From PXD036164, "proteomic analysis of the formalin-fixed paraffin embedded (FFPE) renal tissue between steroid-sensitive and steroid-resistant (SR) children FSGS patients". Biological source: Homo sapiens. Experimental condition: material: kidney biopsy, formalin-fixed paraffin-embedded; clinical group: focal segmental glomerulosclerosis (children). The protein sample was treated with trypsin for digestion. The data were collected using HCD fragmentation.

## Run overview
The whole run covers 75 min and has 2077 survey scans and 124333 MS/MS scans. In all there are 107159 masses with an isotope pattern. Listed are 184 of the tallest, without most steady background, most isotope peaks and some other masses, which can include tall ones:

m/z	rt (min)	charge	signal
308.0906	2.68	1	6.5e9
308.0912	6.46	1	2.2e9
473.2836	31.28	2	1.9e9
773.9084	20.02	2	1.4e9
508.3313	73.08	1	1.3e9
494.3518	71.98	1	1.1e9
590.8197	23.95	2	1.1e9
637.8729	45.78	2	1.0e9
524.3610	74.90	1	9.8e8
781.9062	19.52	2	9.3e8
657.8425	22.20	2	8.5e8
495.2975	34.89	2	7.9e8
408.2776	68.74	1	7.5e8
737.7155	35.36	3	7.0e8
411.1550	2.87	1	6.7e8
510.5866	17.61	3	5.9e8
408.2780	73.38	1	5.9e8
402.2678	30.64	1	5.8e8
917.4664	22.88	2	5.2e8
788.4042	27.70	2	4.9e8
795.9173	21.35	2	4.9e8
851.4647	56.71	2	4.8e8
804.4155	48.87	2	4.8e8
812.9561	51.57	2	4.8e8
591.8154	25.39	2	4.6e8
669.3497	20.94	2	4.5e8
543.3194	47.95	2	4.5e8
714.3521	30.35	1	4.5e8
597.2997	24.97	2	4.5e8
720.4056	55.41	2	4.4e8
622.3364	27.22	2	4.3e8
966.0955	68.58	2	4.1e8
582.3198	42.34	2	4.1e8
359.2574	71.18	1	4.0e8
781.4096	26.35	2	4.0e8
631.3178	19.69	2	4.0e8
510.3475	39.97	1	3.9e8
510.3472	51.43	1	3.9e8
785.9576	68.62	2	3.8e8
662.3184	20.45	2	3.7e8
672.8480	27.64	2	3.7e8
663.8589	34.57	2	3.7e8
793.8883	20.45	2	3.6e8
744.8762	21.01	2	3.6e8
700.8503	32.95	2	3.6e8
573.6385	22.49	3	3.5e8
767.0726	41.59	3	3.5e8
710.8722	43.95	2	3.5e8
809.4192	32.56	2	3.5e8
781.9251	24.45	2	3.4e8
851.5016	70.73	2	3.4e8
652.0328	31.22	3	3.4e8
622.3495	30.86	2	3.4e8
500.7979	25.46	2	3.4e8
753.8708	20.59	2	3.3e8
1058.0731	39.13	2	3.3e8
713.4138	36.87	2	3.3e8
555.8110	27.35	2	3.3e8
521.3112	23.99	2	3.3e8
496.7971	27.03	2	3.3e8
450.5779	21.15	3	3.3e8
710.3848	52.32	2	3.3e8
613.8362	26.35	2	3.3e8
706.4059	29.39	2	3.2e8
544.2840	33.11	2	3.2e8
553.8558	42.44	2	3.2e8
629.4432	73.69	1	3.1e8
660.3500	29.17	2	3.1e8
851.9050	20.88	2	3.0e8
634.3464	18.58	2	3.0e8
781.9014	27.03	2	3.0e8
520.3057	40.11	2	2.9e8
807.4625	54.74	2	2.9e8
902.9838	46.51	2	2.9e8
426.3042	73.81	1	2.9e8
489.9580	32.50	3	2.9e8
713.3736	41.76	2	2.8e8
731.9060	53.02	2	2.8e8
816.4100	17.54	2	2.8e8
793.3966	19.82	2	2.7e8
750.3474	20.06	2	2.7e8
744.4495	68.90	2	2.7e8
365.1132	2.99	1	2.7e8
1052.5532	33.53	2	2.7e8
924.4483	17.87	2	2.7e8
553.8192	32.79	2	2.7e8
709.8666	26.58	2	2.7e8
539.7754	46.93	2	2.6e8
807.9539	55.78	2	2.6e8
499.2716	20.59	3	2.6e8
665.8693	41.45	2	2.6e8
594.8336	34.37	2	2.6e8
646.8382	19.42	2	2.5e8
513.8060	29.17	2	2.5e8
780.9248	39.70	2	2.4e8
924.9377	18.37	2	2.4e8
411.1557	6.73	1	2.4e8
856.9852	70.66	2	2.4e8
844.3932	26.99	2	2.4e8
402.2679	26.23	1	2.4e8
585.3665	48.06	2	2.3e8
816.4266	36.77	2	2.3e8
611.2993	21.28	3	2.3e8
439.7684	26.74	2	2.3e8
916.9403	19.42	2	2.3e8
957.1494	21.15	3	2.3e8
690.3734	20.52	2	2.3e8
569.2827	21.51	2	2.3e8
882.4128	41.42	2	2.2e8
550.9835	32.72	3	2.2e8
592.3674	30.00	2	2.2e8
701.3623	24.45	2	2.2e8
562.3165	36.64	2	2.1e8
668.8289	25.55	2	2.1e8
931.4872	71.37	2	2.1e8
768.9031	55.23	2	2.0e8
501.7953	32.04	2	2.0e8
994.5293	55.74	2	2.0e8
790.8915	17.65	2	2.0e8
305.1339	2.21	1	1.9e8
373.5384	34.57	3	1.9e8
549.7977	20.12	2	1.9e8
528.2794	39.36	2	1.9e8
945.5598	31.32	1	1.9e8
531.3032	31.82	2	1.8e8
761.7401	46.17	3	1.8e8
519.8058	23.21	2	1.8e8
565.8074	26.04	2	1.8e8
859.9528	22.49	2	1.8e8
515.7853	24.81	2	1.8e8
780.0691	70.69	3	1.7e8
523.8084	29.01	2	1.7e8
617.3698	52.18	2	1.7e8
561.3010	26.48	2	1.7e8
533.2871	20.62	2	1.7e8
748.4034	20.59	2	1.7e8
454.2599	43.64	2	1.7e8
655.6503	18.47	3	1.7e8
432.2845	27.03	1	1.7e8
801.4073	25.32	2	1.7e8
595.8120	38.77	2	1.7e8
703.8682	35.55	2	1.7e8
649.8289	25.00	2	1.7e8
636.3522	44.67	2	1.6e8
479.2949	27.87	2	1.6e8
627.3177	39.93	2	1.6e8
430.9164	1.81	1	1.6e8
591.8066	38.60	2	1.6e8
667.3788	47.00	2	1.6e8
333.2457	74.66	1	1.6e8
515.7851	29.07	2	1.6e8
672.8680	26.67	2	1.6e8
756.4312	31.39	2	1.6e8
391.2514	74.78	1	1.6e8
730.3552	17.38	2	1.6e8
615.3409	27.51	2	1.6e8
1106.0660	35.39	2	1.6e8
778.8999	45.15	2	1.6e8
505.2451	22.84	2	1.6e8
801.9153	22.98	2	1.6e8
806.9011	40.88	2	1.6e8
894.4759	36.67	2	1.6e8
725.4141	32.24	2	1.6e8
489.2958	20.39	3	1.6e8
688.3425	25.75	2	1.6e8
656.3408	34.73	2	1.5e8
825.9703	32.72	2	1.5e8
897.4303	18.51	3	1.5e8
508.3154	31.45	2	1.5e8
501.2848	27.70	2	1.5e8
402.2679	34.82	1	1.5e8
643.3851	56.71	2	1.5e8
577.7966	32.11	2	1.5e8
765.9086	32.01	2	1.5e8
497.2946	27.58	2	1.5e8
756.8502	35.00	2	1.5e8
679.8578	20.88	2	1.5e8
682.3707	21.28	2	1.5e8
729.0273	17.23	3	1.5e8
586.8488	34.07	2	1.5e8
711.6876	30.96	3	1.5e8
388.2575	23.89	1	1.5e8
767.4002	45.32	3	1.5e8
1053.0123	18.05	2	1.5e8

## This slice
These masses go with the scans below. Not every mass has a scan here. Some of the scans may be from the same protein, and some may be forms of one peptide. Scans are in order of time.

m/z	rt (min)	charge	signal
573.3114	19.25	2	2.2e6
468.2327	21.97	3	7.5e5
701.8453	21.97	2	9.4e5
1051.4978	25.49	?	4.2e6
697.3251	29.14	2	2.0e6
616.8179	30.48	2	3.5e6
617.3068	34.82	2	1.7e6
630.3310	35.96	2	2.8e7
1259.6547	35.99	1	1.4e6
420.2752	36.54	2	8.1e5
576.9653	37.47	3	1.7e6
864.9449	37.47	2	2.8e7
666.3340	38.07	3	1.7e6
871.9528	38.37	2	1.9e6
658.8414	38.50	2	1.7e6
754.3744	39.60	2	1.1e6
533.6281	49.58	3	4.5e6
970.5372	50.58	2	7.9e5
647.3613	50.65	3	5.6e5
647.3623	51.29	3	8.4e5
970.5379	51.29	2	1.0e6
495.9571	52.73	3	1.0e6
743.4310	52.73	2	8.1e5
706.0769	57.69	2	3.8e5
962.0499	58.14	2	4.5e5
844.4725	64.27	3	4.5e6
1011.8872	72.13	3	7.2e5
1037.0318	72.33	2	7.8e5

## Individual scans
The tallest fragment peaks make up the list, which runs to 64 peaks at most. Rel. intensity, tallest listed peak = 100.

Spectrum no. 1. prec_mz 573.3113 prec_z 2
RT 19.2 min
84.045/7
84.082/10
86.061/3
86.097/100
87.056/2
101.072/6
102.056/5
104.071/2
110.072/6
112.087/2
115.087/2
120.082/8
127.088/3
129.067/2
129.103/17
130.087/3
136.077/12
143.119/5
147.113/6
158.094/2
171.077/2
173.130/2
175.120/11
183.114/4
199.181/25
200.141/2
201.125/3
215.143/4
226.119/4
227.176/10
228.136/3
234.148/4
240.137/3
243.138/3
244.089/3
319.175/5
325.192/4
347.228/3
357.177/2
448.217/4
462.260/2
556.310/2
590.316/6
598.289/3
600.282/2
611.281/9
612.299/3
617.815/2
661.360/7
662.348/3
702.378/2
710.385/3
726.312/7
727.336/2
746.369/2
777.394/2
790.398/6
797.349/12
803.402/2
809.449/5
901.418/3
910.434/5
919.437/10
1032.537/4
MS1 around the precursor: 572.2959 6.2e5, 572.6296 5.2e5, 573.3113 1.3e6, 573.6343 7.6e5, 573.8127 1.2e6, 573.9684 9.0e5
Ion assignments:
mz,ion
147.113,y1
234.148,y2
347.228,y3
462.260,y4
590.316,y6
661.360,y7
790.398,y8
919.437,y9
1032.537,y10
227.176,b2
129.103,y1-H2O
130.087,y1-NH3
901.418,y9-H2O
199.181,a2
101.072,int. AG-CO
129.067,int. AG
173.130,int. IS-CO
183.114,int. IS-H2O
201.125,int. IS
357.177,int. GADI
84.045,immonium E-H2O
84.082,immonium K-NH3
86.097,immonium L/I
102.056,immonium E
Putative peptide: ILQ(deam)EAGADISK (secure, 99%)
Source protein: N-acetyltaurine hydrolase (PTER, Q96BW5)

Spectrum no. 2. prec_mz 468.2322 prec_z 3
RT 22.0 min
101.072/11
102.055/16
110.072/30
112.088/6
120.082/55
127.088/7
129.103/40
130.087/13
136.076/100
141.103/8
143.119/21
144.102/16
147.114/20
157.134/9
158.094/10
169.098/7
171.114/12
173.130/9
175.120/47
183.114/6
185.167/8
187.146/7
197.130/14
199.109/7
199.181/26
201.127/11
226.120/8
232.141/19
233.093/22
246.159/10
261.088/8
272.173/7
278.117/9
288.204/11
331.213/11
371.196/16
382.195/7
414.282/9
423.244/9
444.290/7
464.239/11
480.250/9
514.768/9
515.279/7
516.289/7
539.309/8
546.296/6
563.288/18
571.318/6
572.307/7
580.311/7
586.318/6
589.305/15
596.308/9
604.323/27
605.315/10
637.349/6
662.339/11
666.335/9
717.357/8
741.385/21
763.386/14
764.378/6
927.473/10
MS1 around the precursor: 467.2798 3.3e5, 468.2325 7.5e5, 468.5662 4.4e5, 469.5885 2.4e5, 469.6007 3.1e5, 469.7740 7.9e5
Ion assignments:
mz,ion
175.120,y1
232.141,y2
331.213,y3
444.290,y4
604.323,y5
741.385,y6
371.196,y6++
927.473,y7
464.239,y7++
514.768,y8++
563.288,y9++
278.117,b2
158.094,y1-NH3
261.088,b2-NH3
110.072,immonium H
112.088,immonium R-NH3
136.076,immonium Y
Putative peptide: YNPTWHC(cam)IVGR (secure, 99%)
Source protein: Dynein light chain 2, cytoplasmic (DYNLL2, Q96FJ2) (or a close relative)

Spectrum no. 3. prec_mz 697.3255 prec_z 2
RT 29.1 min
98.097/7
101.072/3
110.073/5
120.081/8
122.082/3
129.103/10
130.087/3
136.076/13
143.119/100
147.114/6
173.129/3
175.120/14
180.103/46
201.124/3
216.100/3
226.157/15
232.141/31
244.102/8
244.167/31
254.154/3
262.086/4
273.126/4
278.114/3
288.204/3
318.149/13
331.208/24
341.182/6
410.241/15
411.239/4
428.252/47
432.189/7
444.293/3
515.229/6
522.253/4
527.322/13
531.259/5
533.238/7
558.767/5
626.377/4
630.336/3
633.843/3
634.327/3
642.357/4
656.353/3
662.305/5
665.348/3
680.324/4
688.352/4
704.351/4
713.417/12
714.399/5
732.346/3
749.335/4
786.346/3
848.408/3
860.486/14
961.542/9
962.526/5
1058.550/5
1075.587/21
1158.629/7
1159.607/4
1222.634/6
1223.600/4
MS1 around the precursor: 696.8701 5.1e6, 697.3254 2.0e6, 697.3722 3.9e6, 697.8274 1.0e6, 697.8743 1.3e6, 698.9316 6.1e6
Compared with scan 2, the neutral mass is about 9.04 Da lighter. Shared peaks include that scan's b2, y1, y2, y3 and y4. Shifted by that mass, divided by the ion's charge: scan 2's y6 to 732.346, y9++ to 558.767.
Ion assignments:
mz,ion
175.120,y1
232.141,y2
331.208,y3
444.293,y4
732.346,y6
558.767,y9++
278.114,b2
110.073,immonium H
136.076,immonium Y
Putative peptide: YNPTWHC(triox)IVGR (probable, 85%); or anything else (outside chance, 15%)
Source protein: Dynein light chain 2, cytoplasmic (DYNLL2, Q96FJ2) (or a close relative)

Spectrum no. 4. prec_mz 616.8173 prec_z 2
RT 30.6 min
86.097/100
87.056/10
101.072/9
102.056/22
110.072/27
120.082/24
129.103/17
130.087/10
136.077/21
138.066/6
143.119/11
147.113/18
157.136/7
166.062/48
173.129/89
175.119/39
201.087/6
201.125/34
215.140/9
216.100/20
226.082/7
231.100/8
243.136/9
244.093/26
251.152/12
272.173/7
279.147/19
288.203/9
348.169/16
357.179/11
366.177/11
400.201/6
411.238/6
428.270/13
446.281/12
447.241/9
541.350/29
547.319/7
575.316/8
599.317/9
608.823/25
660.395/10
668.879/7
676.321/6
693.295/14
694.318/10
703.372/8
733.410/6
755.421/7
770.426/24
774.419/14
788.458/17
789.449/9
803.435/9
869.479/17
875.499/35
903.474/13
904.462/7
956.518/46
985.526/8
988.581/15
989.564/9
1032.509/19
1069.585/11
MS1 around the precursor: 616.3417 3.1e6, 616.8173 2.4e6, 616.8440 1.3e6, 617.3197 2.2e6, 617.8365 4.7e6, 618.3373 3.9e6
Ion assignments:
mz,ion
147.113,y1
446.281,y3
575.316,y4
703.372,y5
774.419,y6
903.474,y7
1032.509,y8
201.125,b2
129.103,y1-H2O
130.087,y1-NH3
428.270,y3-H2O
173.129,a2
86.097,immonium L/I
101.072,immonium Q
102.056,immonium E
Putative peptide: SLEEAQEWLK (secure, 99%)
Source protein: Ethylmalonyl-CoA decarboxylase (ECHDC1, Q9NTX5)
Further peaks fit a co-eluting peptide: NELSGALTGLTR, charge 2, m/z 616.34; its peaks: y1 175.119, b2 244.093, b3 357.179, y5 547.319, y9 875.499, y10 988.581

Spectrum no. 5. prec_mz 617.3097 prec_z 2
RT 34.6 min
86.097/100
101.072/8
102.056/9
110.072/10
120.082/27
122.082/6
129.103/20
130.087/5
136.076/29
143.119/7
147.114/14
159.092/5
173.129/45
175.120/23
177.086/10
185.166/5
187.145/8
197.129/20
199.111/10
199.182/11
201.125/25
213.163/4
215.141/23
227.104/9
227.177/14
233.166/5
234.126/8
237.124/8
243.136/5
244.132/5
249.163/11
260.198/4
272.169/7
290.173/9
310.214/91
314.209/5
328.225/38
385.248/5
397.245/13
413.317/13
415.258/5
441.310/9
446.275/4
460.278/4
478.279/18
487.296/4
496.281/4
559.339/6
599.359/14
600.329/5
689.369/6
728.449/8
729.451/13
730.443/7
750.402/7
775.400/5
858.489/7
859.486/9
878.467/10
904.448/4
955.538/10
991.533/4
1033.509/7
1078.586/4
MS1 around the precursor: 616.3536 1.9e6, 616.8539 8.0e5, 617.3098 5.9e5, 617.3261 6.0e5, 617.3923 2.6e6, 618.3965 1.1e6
Against scan 4, this peptide measures about 0.98 Da heavier. Shared peaks include scan 4's b2, y1 and y3. Shifted by that mass: that scan's y6 to 775.400, y7 to 904.448.
Ion assignments:
mz,ion
147.114,y1
260.198,y2
446.275,y3
775.400,y6
904.448,y7
201.125,b2
129.103,y1-H2O
130.087,y1-NH3
173.129,a2
86.097,immonium L/I
102.056,immonium E
159.092,immonium W
Putative peptide: SLEEAQ(deam)EWLK (favoured, 75%); or anything else (outside chance, 25%)
Source protein: Ethylmalonyl-CoA decarboxylase (ECHDC1, Q9NTX5), if the peptide is right

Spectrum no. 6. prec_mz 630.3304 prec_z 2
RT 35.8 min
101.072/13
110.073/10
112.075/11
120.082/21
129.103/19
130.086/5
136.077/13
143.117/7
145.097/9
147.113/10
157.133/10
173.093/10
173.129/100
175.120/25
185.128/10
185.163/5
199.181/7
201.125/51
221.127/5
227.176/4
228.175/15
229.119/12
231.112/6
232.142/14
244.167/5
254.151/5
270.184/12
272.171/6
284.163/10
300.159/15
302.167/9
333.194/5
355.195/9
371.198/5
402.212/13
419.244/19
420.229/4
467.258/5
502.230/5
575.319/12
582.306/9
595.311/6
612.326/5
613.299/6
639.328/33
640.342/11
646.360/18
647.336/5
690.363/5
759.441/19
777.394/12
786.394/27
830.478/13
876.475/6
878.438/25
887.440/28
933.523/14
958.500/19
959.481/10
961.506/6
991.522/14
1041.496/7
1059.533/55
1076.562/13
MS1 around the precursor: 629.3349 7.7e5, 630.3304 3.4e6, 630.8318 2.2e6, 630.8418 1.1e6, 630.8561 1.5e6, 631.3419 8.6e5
Ion assignments:
mz,ion
175.120,y1
419.244,y3
582.306,y4
639.328,y5
786.394,y6
887.440,y7
1059.533,y9
201.125,b2
302.167,b3
402.212,y3-NH3
284.163,b3-H2O
355.195,b4-H2O
173.129,a2
145.097,int. TA-CO
173.093,int. TA
120.082,immonium F
136.077,immonium Y
Putative peptide: TVTATFGYPFR (secure, 99%)
Source protein: Synaptophysin-like protein 1 (SYPL1, Q16563)

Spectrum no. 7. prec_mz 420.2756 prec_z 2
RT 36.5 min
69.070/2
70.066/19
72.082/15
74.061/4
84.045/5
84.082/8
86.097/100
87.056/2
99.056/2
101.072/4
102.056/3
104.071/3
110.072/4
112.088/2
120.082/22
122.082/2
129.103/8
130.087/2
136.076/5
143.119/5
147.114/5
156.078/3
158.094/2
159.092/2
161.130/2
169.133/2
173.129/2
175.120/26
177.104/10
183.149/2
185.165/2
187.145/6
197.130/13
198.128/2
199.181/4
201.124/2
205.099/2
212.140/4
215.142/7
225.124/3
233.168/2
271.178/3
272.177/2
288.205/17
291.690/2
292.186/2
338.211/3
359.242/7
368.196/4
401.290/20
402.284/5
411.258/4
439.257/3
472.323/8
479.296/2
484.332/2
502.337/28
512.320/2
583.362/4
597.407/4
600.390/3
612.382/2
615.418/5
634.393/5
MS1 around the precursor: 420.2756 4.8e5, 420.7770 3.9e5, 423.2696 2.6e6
Ion assignments:
mz,ion
175.120,y1
288.205,y2
401.290,y3
502.337,y4
615.418,y5
225.124,b2
338.211,b3
439.257,b4
158.094,y1-NH3
271.178,y2-NH3
597.407,y5-H2O
84.045,a1
197.130,a2
187.145,int. LT-CO
215.142,int. LT
74.061,immonium T
86.097,immonium L/I
101.072,immonium Q
112.088,immonium R-NH3
Putative peptide: (pyro)-QLLTLLR (secure, 99%)
Source protein: Putative uncharacterized protein CXorf42 (NKAPP1, Q8N9T2)

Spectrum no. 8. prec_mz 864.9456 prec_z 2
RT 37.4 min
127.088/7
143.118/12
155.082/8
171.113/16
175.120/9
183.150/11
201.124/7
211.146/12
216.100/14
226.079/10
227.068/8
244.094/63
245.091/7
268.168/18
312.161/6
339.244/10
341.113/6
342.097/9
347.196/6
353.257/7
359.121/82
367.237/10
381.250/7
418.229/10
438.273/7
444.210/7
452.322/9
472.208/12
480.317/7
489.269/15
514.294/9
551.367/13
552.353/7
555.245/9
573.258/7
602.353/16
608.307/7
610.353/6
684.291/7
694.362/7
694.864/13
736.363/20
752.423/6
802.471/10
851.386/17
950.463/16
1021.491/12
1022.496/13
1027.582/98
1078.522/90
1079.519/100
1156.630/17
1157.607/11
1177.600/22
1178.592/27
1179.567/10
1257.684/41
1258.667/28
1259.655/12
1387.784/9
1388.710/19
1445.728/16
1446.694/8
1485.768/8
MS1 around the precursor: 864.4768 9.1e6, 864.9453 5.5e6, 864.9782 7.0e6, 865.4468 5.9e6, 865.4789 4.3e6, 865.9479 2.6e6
Ion assignments:
mz,ion
347.196,y3
418.229,y4
489.269,y5
602.353,y6
802.471,y8
1027.582,y10
514.294,y10++
1156.630,y11
1257.684,y12
1485.768,y14
244.094,b2
359.121,b3
472.208,b4
573.258,b5
227.068,b2-NH3
341.113,b3-H2O
342.097,b3-NH3
555.245,b5-H2O
684.291,b6-H2O
216.100,a2
444.210,a4
201.124,int. SI
Putative peptide: NEDITEPQSILAAAEK (secure, 99%)
Source protein: Glutathione S-transferase kappa 1 (GSTK1, Q9Y2Q3)
Further peaks fit a co-eluting peptide: AVLGPLVGAVDQGTSSTR, charge 2, m/z 864.48; its peaks: b2 171.113, y1 175.120, b5 438.273, y6 608.307, y7 736.363, y8 851.386, y9 950.463, y10 1021.491, y11 1078.522

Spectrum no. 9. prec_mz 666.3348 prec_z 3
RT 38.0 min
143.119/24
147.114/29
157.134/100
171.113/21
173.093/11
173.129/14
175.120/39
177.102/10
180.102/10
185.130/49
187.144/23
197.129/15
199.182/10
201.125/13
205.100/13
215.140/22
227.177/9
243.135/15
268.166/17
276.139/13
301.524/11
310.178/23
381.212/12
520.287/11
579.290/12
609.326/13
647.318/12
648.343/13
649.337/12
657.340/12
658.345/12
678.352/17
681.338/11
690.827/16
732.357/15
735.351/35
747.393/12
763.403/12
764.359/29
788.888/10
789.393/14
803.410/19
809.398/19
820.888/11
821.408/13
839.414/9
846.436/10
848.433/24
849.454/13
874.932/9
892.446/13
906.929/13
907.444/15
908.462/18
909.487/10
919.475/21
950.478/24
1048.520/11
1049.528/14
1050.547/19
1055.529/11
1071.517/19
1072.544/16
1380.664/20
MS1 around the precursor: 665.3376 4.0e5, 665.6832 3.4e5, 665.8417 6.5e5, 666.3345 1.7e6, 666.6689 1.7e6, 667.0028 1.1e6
Ion assignments:
mz,ion
147.114,y1
310.178,y2
381.212,y3
609.326,y5
803.410,y6
950.478,y7
1049.528,y8
647.318,y10++
1380.664,y11
690.827,y11++
764.359,y12++
820.888,y13++
906.929,y15++
185.130,b2
788.888,y13-CH4SO++
874.932,y15-CH4SO++
157.134,a2
789.393,y13-CH4SO++ iso1
Putative peptide: AIATLM(ox)SDEVFH(cam)DIAYK (probable, 90%)
Source protein: Electrogenic sodium bicarbonate cotransporter 1 (SLC4A4, Q9Y6R1)

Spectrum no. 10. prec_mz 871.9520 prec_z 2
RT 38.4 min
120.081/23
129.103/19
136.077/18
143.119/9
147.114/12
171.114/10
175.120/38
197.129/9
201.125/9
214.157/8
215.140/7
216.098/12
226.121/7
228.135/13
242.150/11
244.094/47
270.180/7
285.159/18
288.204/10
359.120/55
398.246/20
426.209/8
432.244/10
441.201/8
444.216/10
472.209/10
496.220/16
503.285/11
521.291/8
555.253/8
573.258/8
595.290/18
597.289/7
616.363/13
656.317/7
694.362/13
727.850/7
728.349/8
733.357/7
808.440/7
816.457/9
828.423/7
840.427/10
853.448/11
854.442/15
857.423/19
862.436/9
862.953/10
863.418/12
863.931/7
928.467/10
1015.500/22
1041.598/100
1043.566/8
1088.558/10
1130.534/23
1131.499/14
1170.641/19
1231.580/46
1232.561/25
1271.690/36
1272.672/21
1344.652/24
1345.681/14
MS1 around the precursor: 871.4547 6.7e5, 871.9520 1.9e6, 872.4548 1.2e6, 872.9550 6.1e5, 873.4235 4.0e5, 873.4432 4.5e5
Against scan 8, this peptide measures about 14.01 Da heavier. The peaks in common include that scan's b2, b3, b4 and b5. Moved by the same mass: scan 8's y4 to 432.244, y5 to 503.285, y6 to 616.363, y10 to 1041.598, y11 to 1170.641.
Ion assignments:
mz,ion
147.114,y1
432.244,y4
503.285,y5
616.363,y6
1041.598,y10
1170.641,y11
1271.690,y12
244.094,b2
359.120,b3
472.209,b4
573.258,b5
129.103,y1-H2O
216.098,a2
862.953,precursor-H2O++
863.418,precursor-NH3++
Putative peptide: NEDITEPQSILAAAE(me)K (probable, 85%); or anything else (outside chance, 15%)
Source protein: Glutathione S-transferase kappa 1 (GSTK1, Q9Y2Q3)

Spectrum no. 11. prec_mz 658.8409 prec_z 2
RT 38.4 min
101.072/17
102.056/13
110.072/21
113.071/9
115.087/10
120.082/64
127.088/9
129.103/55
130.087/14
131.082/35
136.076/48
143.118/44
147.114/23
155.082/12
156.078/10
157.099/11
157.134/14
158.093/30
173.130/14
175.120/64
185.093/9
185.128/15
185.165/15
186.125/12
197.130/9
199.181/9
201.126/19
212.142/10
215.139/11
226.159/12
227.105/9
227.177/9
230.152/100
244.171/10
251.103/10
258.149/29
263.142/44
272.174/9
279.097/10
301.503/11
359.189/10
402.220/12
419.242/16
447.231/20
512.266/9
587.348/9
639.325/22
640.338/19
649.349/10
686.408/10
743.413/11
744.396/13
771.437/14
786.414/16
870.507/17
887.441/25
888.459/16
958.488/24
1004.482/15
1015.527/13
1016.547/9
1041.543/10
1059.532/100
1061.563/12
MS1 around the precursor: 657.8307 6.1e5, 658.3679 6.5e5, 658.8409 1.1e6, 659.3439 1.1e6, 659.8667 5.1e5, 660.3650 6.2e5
Ion assignments:
mz,ion
175.120,y1
419.242,y3
639.325,y5
887.441,y7
958.488,y8
1059.532,y9
258.149,b2
359.189,b3
158.093,y1-NH3
402.220,y3-NH3
131.082,a1
230.152,a2
173.130,int. VT-CO
201.126,int. VT
120.082,immonium F
136.076,immonium Y
Putative peptide: (cam)-TVTATFGYPFR (uncertain, 45%); or anything else (uncertain, 55%)
Source protein: Synaptophysin-like protein 1 (SYPL1, Q16563), if the peptide is right

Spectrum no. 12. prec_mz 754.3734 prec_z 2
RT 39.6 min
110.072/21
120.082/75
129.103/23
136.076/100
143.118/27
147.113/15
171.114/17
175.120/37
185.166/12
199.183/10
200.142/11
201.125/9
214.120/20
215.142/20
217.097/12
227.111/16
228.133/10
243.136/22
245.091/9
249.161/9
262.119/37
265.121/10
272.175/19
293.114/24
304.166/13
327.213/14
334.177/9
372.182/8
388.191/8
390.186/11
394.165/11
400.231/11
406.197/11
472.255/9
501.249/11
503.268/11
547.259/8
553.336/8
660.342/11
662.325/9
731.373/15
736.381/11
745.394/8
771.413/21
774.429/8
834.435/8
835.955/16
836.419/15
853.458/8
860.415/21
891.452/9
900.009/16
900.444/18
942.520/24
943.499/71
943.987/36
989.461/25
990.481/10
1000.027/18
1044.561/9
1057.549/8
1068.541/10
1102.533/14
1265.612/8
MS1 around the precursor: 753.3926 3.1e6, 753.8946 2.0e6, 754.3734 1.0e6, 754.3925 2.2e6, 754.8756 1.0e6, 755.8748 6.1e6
Ion assignments:
mz,ion
175.120,y1
304.166,y2
547.259,y4
660.342,y5
731.373,y6
860.415,y7
989.461,y8
1102.533,y9
1265.612,y10
243.136,b2
406.197,b3
388.191,b3-H2O
943.499,b8-H2O
215.142,a2
372.182,int. LEE
136.076,immonium Y
Putative peptide: ELYLEEALQN(deam)ER (favoured, 70%); or ELYLEEALQ(deam)NER (outside chance, 25%)
Source protein: Ethylmalonyl-CoA decarboxylase (ECHDC1, Q9NTX5)

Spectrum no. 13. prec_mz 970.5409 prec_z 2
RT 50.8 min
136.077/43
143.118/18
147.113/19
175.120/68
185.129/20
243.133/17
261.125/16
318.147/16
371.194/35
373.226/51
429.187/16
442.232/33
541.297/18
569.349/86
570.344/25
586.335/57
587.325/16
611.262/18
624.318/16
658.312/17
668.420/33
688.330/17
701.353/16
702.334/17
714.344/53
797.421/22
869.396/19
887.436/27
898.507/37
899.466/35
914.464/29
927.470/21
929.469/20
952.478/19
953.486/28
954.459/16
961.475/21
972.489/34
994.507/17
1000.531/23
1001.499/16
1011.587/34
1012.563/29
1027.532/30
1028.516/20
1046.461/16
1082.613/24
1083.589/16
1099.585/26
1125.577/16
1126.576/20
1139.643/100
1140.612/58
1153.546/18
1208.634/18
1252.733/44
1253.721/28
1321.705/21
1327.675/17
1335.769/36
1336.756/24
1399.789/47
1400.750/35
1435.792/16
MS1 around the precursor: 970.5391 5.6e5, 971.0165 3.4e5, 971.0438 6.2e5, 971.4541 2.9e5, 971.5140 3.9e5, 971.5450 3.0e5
Ion assignments:
mz,ion
175.120,y1
373.226,y3
569.349,y5
668.420,y6
898.507,y8
1011.587,y9
1082.613,y10
1139.643,y11
1252.733,y12
1399.789,y13
243.133,b2
371.194,b3
442.232,b4
541.297,b5
688.330,b6
929.469,b9
1335.769,y13-CH4SO
1125.577,b11-H2O
1126.576,b11-NH3
318.147,int. AVM(ox)
Putative peptide: LQ(deam)QAVM(ox)LGALTEVPVPTR (secure, 98%)
Source protein: Electrogenic sodium bicarbonate cotransporter 1 (SLC4A4, Q9Y6R1)

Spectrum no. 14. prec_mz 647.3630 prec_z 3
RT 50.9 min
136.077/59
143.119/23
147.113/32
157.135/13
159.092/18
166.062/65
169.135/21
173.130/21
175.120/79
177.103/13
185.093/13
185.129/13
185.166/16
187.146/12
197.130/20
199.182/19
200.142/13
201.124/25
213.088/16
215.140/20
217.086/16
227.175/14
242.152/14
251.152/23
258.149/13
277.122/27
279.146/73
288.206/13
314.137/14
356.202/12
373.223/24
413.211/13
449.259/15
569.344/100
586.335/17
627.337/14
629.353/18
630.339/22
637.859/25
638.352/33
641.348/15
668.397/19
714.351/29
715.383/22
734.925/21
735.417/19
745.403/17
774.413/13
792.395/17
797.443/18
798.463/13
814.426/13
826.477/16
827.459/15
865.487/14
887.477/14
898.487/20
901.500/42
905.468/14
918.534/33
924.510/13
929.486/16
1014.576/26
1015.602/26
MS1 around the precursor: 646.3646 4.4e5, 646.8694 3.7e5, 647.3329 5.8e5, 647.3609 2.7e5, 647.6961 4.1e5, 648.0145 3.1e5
Ion assignments:
mz,ion
175.120,y1
373.223,y3
569.344,y5
668.397,y6
797.443,y7
898.487,y8
242.152,b2
929.486,b9
905.468,y17-NH3++
865.487,b9-CH4SO
641.348,precursor-H2O+++
Putative peptide: LQQ(deam)AVM(ox)LGALTEVPVPTR (uncertain, 45%); or anything else (uncertain, 55%)
Source protein: Electrogenic sodium bicarbonate cotransporter 1 (SLC4A4, Q9Y6R1), if the peptide is right

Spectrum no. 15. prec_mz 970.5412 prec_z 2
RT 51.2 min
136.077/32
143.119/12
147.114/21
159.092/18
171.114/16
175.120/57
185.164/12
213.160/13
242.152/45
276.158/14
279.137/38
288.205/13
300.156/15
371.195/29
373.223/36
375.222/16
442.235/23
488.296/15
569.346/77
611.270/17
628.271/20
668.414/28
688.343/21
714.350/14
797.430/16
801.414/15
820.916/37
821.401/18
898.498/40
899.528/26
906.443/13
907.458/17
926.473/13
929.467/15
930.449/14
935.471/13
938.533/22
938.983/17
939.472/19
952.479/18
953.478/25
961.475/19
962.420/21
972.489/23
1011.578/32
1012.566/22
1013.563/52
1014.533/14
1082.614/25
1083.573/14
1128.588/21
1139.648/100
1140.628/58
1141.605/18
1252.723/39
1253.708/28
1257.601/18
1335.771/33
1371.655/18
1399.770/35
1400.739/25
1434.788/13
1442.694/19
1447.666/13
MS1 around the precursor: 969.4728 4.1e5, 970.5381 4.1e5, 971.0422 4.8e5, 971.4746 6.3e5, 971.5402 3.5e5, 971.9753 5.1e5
Same precursor as scan 13 and at about the same time. A modification may sit on another residue here, which would move the fragments between the two sites. The peaks in common include that scan's y5, y6, y8, y9, y10, y11, y12 and y13.
Ion assignments:
mz,ion
175.120,y1
373.223,y3
569.346,y5
668.414,y6
898.498,y8
1011.578,y9
1082.614,y10
1139.648,y11
1252.723,y12
1399.770,y13
242.152,b2
371.195,b3
442.235,b4
688.343,b6
801.414,b7
929.467,b9
1335.771,y13-CH4SO
938.533,precursor-CH4SO++
300.156,int. Q(deam)AV
Putative peptide: LQQ(deam)AVM(ox)LGALTEVPVPTR (probable, 95%)
Source protein: Electrogenic sodium bicarbonate cotransporter 1 (SLC4A4, Q9Y6R1)

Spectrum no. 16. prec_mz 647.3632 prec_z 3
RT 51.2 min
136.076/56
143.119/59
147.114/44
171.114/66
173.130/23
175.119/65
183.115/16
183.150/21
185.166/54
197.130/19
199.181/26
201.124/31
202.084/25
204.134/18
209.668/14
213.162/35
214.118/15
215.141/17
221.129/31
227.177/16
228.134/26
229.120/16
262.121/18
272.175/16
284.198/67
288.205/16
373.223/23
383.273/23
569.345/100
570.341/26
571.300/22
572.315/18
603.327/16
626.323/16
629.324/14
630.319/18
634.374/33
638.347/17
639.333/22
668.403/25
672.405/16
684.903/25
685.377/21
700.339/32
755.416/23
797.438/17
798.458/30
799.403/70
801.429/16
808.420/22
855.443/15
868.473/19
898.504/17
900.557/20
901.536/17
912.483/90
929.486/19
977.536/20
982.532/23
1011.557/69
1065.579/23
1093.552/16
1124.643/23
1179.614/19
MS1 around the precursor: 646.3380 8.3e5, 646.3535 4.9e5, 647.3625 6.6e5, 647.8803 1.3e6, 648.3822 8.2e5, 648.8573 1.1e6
Ion assignments:
mz,ion
175.119,y1
373.223,y3
569.345,y5
668.403,y6
797.438,y7
898.504,y8
801.429,b7
929.486,b9
228.134,y4-NH3++
1065.579,y10-NH3
215.141,a2
Putative peptide: LQ(deam)QAVM(ox)LGALTEVPVPTR (uncertain, 45%); or LQQ(deam)AVM(ox)LGALTEVPVPTR (outside chance, 20%); or anything else (outside chance, 35%)
Source protein: Electrogenic sodium bicarbonate cotransporter 1 (SLC4A4, Q9Y6R1), if the peptide is right

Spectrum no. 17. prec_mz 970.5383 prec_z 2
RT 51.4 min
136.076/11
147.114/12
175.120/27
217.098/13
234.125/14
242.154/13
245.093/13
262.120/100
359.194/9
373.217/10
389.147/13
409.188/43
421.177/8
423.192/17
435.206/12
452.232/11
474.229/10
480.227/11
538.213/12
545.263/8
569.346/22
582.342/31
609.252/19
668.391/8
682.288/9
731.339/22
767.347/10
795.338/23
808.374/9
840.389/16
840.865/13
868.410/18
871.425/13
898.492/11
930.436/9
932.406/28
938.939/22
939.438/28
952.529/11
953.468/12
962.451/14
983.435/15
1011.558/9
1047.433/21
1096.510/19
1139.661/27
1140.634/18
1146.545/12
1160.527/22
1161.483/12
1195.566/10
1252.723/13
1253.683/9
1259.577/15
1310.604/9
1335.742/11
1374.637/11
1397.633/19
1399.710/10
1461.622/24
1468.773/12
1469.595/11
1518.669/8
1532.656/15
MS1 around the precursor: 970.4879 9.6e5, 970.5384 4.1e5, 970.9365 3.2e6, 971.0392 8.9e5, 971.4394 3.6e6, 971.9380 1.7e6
Same precursor as scan 13. A modification may sit on another residue here, which would move the fragments between the two sites. The peaks in common include scan 13's y1, y3, y5, y8, y11 and y12.
Ion assignments:
mz,ion
175.120,y1
373.217,y3
569.346,y5
898.492,y8
1139.661,y11
1252.723,y12
242.154,b2
1468.773,b14
Putative peptide: LQQ(deam)AVM(ox)LGALTEVPVPTR (favoured, 65%); or LQ(deam)QAVM(ox)LGALTEVPVPTR (outside chance, 5%); or anything else (outside chance, 30%)
Source protein: Electrogenic sodium bicarbonate cotransporter 1 (SLC4A4, Q9Y6R1), if the peptide is right

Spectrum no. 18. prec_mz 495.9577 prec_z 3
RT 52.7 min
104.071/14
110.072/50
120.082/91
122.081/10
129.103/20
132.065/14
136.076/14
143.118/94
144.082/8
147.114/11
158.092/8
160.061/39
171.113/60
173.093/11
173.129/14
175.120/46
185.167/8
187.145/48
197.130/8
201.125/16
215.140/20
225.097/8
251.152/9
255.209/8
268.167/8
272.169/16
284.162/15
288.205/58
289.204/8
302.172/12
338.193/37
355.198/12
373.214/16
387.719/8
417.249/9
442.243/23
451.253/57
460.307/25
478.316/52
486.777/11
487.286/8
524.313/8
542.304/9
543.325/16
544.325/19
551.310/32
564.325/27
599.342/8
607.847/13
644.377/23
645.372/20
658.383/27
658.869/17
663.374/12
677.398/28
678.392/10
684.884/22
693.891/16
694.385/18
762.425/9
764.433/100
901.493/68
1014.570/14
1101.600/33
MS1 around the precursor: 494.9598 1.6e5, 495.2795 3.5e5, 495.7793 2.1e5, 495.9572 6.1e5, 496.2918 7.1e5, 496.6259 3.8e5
Ion assignments:
mz,ion
175.120,y1
288.205,y2
417.249,y3
677.398,y5
764.433,y6
901.493,y7
451.253,y7++
1014.570,y8
1101.600,y9
551.310,y9++
607.847,y10++
658.383,y11++
693.891,y12++
171.113,b2
158.092,y1-NH3
442.243,y7-H2O++
542.304,y9-H2O++
599.342,y10-NH3++
684.884,y12-H2O++
143.118,a2
173.093,int. AT
173.129,int. LS-CO
187.145,int. TL-CO
197.130,int. TL-H2O
201.125,int. LS
215.140,int. TL
225.097,int. HS
251.152,int. LH
284.162,int. TLS-H2O
302.172,int. TLS
110.072,immonium H
120.082,immonium F
Putative peptide: VATLSLHSLFELR (secure, 99%)
Source protein: Electrogenic sodium bicarbonate cotransporter 1 (SLC4A4, Q9Y6R1) (or a close relative)

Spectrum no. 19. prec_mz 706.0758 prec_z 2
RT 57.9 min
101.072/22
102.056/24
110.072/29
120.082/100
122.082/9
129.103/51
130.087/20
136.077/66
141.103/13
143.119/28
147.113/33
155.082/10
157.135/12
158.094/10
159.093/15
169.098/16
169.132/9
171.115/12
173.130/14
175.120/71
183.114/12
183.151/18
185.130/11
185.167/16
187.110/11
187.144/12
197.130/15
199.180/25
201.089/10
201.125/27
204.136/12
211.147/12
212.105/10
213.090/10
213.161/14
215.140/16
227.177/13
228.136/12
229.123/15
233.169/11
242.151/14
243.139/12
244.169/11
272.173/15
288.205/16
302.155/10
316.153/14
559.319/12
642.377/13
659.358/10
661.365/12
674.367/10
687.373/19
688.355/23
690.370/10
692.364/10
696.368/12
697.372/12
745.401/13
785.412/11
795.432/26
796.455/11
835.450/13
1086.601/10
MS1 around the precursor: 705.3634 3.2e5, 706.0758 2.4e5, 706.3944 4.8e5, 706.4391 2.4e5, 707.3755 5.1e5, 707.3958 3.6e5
Ion assignments: none
Putative peptide: no peptide assigned

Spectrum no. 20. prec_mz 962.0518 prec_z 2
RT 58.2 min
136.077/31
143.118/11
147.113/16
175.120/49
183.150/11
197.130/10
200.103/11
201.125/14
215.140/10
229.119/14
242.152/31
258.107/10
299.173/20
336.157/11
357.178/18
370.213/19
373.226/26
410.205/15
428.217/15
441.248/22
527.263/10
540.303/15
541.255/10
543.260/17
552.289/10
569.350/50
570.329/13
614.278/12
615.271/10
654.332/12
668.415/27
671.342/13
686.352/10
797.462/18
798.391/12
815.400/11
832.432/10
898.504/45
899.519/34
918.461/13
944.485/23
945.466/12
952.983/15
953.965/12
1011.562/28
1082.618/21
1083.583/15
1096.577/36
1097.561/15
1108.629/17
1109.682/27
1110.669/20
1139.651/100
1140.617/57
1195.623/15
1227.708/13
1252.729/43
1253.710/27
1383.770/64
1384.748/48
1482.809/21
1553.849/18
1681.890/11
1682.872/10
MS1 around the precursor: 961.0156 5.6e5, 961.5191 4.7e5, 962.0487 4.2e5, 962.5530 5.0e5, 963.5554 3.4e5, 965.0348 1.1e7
Against scan 13, the neutral mass is about 16.98 Da lighter. Shared peaks include scan 13's y1, y3, y5, y6, y8, y10, y11 and y12. Moved by the same mass: scan 13's b6 to 671.342.
Ion assignments:
mz,ion
175.120,y1
373.226,y3
569.350,y5
668.415,y6
797.462,y7
898.504,y8
1082.618,y10
1139.651,y11
570.329,y11++
1252.729,y12
1383.770,y13
1482.809,y14
1553.849,y15
242.152,b2
370.213,b3
441.248,b4
540.303,b5
671.342,b6
654.332,b6-NH3
1108.629,b11-H2O
197.130,int. VP
200.103,int. QA
201.125,int. EV-CO
215.140,int. LT
229.119,int. EV
299.173,int. QAV
Putative peptide: LQQAVMLGALTEVPVPTR (secure, 99%)
Source protein: Electrogenic sodium bicarbonate cotransporter 1 (SLC4A4, Q9Y6R1)

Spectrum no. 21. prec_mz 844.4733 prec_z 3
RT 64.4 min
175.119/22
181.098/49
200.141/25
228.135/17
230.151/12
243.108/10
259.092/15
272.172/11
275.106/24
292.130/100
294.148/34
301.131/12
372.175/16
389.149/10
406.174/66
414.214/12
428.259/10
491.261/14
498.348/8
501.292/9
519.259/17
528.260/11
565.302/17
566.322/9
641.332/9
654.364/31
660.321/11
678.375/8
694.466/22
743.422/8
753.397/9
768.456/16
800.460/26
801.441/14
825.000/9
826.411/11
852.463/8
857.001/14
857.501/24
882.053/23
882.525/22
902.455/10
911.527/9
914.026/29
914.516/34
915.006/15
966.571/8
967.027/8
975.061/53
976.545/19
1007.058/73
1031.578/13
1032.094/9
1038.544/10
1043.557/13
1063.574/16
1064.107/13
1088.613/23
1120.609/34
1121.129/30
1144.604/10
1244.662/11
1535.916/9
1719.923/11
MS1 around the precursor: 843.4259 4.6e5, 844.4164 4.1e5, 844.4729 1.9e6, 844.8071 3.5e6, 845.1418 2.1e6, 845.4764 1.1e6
Ion assignments:
mz,ion
294.148,y2
565.302,y5
678.375,y6
566.322,y10++
800.460,y14++
857.001,y15++
914.026,y16++
1007.058,y17++
292.130,b2
406.174,b3
519.259,b4
230.151,y2-CH4SO
1535.916,y14-CH4SO
275.106,b2-NH3
389.149,b3-NH3
975.061,b16-H2O++
491.261,a4
414.214,int. NIW
857.501,y15++ iso1
Putative peptide: YQNIWNINLQLRPSLITGIM(ox)K (secure, 99%)
Source protein: Glutathione S-transferase kappa 1 (GSTK1, Q9Y2Q3)

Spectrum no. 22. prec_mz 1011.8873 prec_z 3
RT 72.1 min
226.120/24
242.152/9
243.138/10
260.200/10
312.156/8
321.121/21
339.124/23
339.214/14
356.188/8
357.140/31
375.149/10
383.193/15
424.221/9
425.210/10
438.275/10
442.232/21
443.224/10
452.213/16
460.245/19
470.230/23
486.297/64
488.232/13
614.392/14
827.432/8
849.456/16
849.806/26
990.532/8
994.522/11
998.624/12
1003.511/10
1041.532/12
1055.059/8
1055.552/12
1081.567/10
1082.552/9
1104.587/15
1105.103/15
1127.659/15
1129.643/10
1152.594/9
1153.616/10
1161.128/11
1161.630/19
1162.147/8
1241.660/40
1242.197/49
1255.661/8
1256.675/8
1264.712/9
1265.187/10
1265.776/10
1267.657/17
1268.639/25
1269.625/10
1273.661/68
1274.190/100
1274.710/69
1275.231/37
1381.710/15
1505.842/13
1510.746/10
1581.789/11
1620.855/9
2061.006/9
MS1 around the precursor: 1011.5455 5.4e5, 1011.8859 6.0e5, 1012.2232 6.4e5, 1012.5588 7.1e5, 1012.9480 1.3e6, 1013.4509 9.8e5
Ion assignments:
mz,ion
260.200,y2
486.297,y4
614.392,y5
998.624,y9
1127.659,y10
1505.842,y13
1620.855,y14
990.532,y17++
1055.059,y18++
1104.587,y19++
1161.128,y20++
375.149,b4
488.232,b5
1264.712,y22-H2O++
1265.187,y22-NH3++
357.140,b4-H2O
470.230,b5-H2O
1510.746,b14-H2O
1055.552,y18++ iso1
1161.630,y20++ iso1
Putative peptide: EASSLPQLVEM(ox)IVDHQIETGLLKPELK (probable, 90%)
Source protein: Electrogenic sodium bicarbonate cotransporter 1 (SLC4A4, Q9Y6R1)

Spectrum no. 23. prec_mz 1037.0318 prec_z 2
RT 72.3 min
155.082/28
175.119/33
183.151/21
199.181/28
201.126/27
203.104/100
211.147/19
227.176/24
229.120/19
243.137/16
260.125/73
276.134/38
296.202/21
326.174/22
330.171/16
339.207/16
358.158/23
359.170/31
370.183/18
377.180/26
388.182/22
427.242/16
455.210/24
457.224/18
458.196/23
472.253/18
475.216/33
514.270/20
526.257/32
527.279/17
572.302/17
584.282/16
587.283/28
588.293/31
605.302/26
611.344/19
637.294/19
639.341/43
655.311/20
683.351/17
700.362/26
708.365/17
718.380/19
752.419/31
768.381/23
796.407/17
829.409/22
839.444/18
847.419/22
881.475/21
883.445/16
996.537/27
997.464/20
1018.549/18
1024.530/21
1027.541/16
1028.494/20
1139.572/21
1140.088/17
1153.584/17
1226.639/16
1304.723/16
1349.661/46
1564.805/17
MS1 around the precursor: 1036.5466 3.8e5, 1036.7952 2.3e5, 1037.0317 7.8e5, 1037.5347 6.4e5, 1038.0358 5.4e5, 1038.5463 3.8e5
Ion assignments:
mz,ion
203.104,y2
260.125,y3
388.182,y4
475.216,y5
588.293,y6
1226.639,y12
276.134,b2
377.180,b3
605.302,b5
718.380,b6
847.419,b7
458.196,y5-NH3
883.445,y9-H2O
996.537,y10-H2O
359.170,b3-H2O
472.253,b4-H2O
587.283,b5-H2O
700.362,b6-H2O
829.409,b7-H2O
1028.494,precursor-NH3++
326.174,int. PDI
526.257,int. PDIEA
639.341,int. PDIEAL
Putative peptide: FQTIDIEPDIEALLSQGPS (secure, 99%)
Source protein: Glutathione peroxidase 1 (GPX1, P07203)

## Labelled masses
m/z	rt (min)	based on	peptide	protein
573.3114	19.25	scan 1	ILQ(deam)EAGADISK	PTER
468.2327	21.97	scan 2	YNPTWHC(cam)IVGR	DYNLL2 (or a close relative)
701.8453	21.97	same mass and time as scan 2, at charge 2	YNPTWHC(cam)IVGR	DYNLL2 (or a close relative)
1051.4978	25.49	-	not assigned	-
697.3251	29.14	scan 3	YNPTWHC(triox)IVGR	DYNLL2 (or a close relative)
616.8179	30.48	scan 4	SLEEAQEWLK	ECHDC1
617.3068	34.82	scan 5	SLEEAQ(deam)EWLK (uncertain)	ECHDC1, if the peptide is right
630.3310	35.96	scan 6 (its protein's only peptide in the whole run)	TVTATFGYPFR	SYPL1 (rests on one peptide)
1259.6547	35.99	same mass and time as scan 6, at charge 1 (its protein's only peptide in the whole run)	TVTATFGYPFR	SYPL1 (rests on one peptide)
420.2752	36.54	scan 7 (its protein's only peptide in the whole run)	(pyro)-QLLTLLR	NKAPP1 (rests on one peptide)
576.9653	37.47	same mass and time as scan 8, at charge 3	NEDITEPQSILAAAEK	GSTK1
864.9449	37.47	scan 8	NEDITEPQSILAAAEK	GSTK1
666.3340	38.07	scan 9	AIATLM(ox)SDEVFH(cam)DIAYK	SLC4A4
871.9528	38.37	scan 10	NEDITEPQSILAAAE(me)K	GSTK1
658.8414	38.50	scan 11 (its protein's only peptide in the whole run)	(cam)-TVTATFGYPFR (only a guess)	SYPL1, if the peptide is right (rests on one peptide)
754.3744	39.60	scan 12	ELYLEEALQN(deam)ER (site uncertain)	ECHDC1
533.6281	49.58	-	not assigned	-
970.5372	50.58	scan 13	LQ(deam)QAVM(ox)LGALTEVPVPTR	SLC4A4
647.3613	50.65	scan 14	LQQ(deam)AVM(ox)LGALTEVPVPTR (only a guess)	SLC4A4, if the peptide is right
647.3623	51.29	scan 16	LQ(deam)QAVM(ox)LGALTEVPVPTR (only a guess)	SLC4A4, if the peptide is right
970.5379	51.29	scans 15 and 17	LQQ(deam)AVM(ox)LGALTEVPVPTR	SLC4A4
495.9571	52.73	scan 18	VATLSLHSLFELR	SLC4A4 (or a close relative)
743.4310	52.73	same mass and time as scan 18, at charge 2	VATLSLHSLFELR	SLC4A4 (or a close relative)
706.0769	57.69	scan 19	not assigned	-
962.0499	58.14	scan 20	LQQAVMLGALTEVPVPTR	SLC4A4
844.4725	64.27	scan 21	YQNIWNINLQLRPSLITGIM(ox)K	GSTK1
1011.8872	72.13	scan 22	EASSLPQLVEM(ox)IVDHQIETGLLKPELK	SLC4A4
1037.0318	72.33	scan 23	FQTIDIEPDIEALLSQGPS	GPX1

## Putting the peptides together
- Scans 4 and 12: 2 peptides of Ethylmalonyl-CoA decarboxylase (ECHDC1, Q9NTX5). These scans cover residues 241-250 and 272-283 of its 307 residues. Scan 5 may belong here too.
- Scans 8, 10 and 21: 2 peptides of Glutathione S-transferase kappa 1 (GSTK1, Q9Y2Q3). These scans cover residues 29-49 and 129-144 of its 226 residues.
- Scans 9, 13, 15, 18, 20 and 22: 4 peptides of Electrogenic sodium bicarbonate cotransporter 1 (SLC4A4, Q9Y6R1). These scans cover residues 150-162, 175-201, 305-322 and 343-359 of its 1079 residues. 1 of the peptides could also come from a close relative. Scans 14, 16 and 17 may belong here too.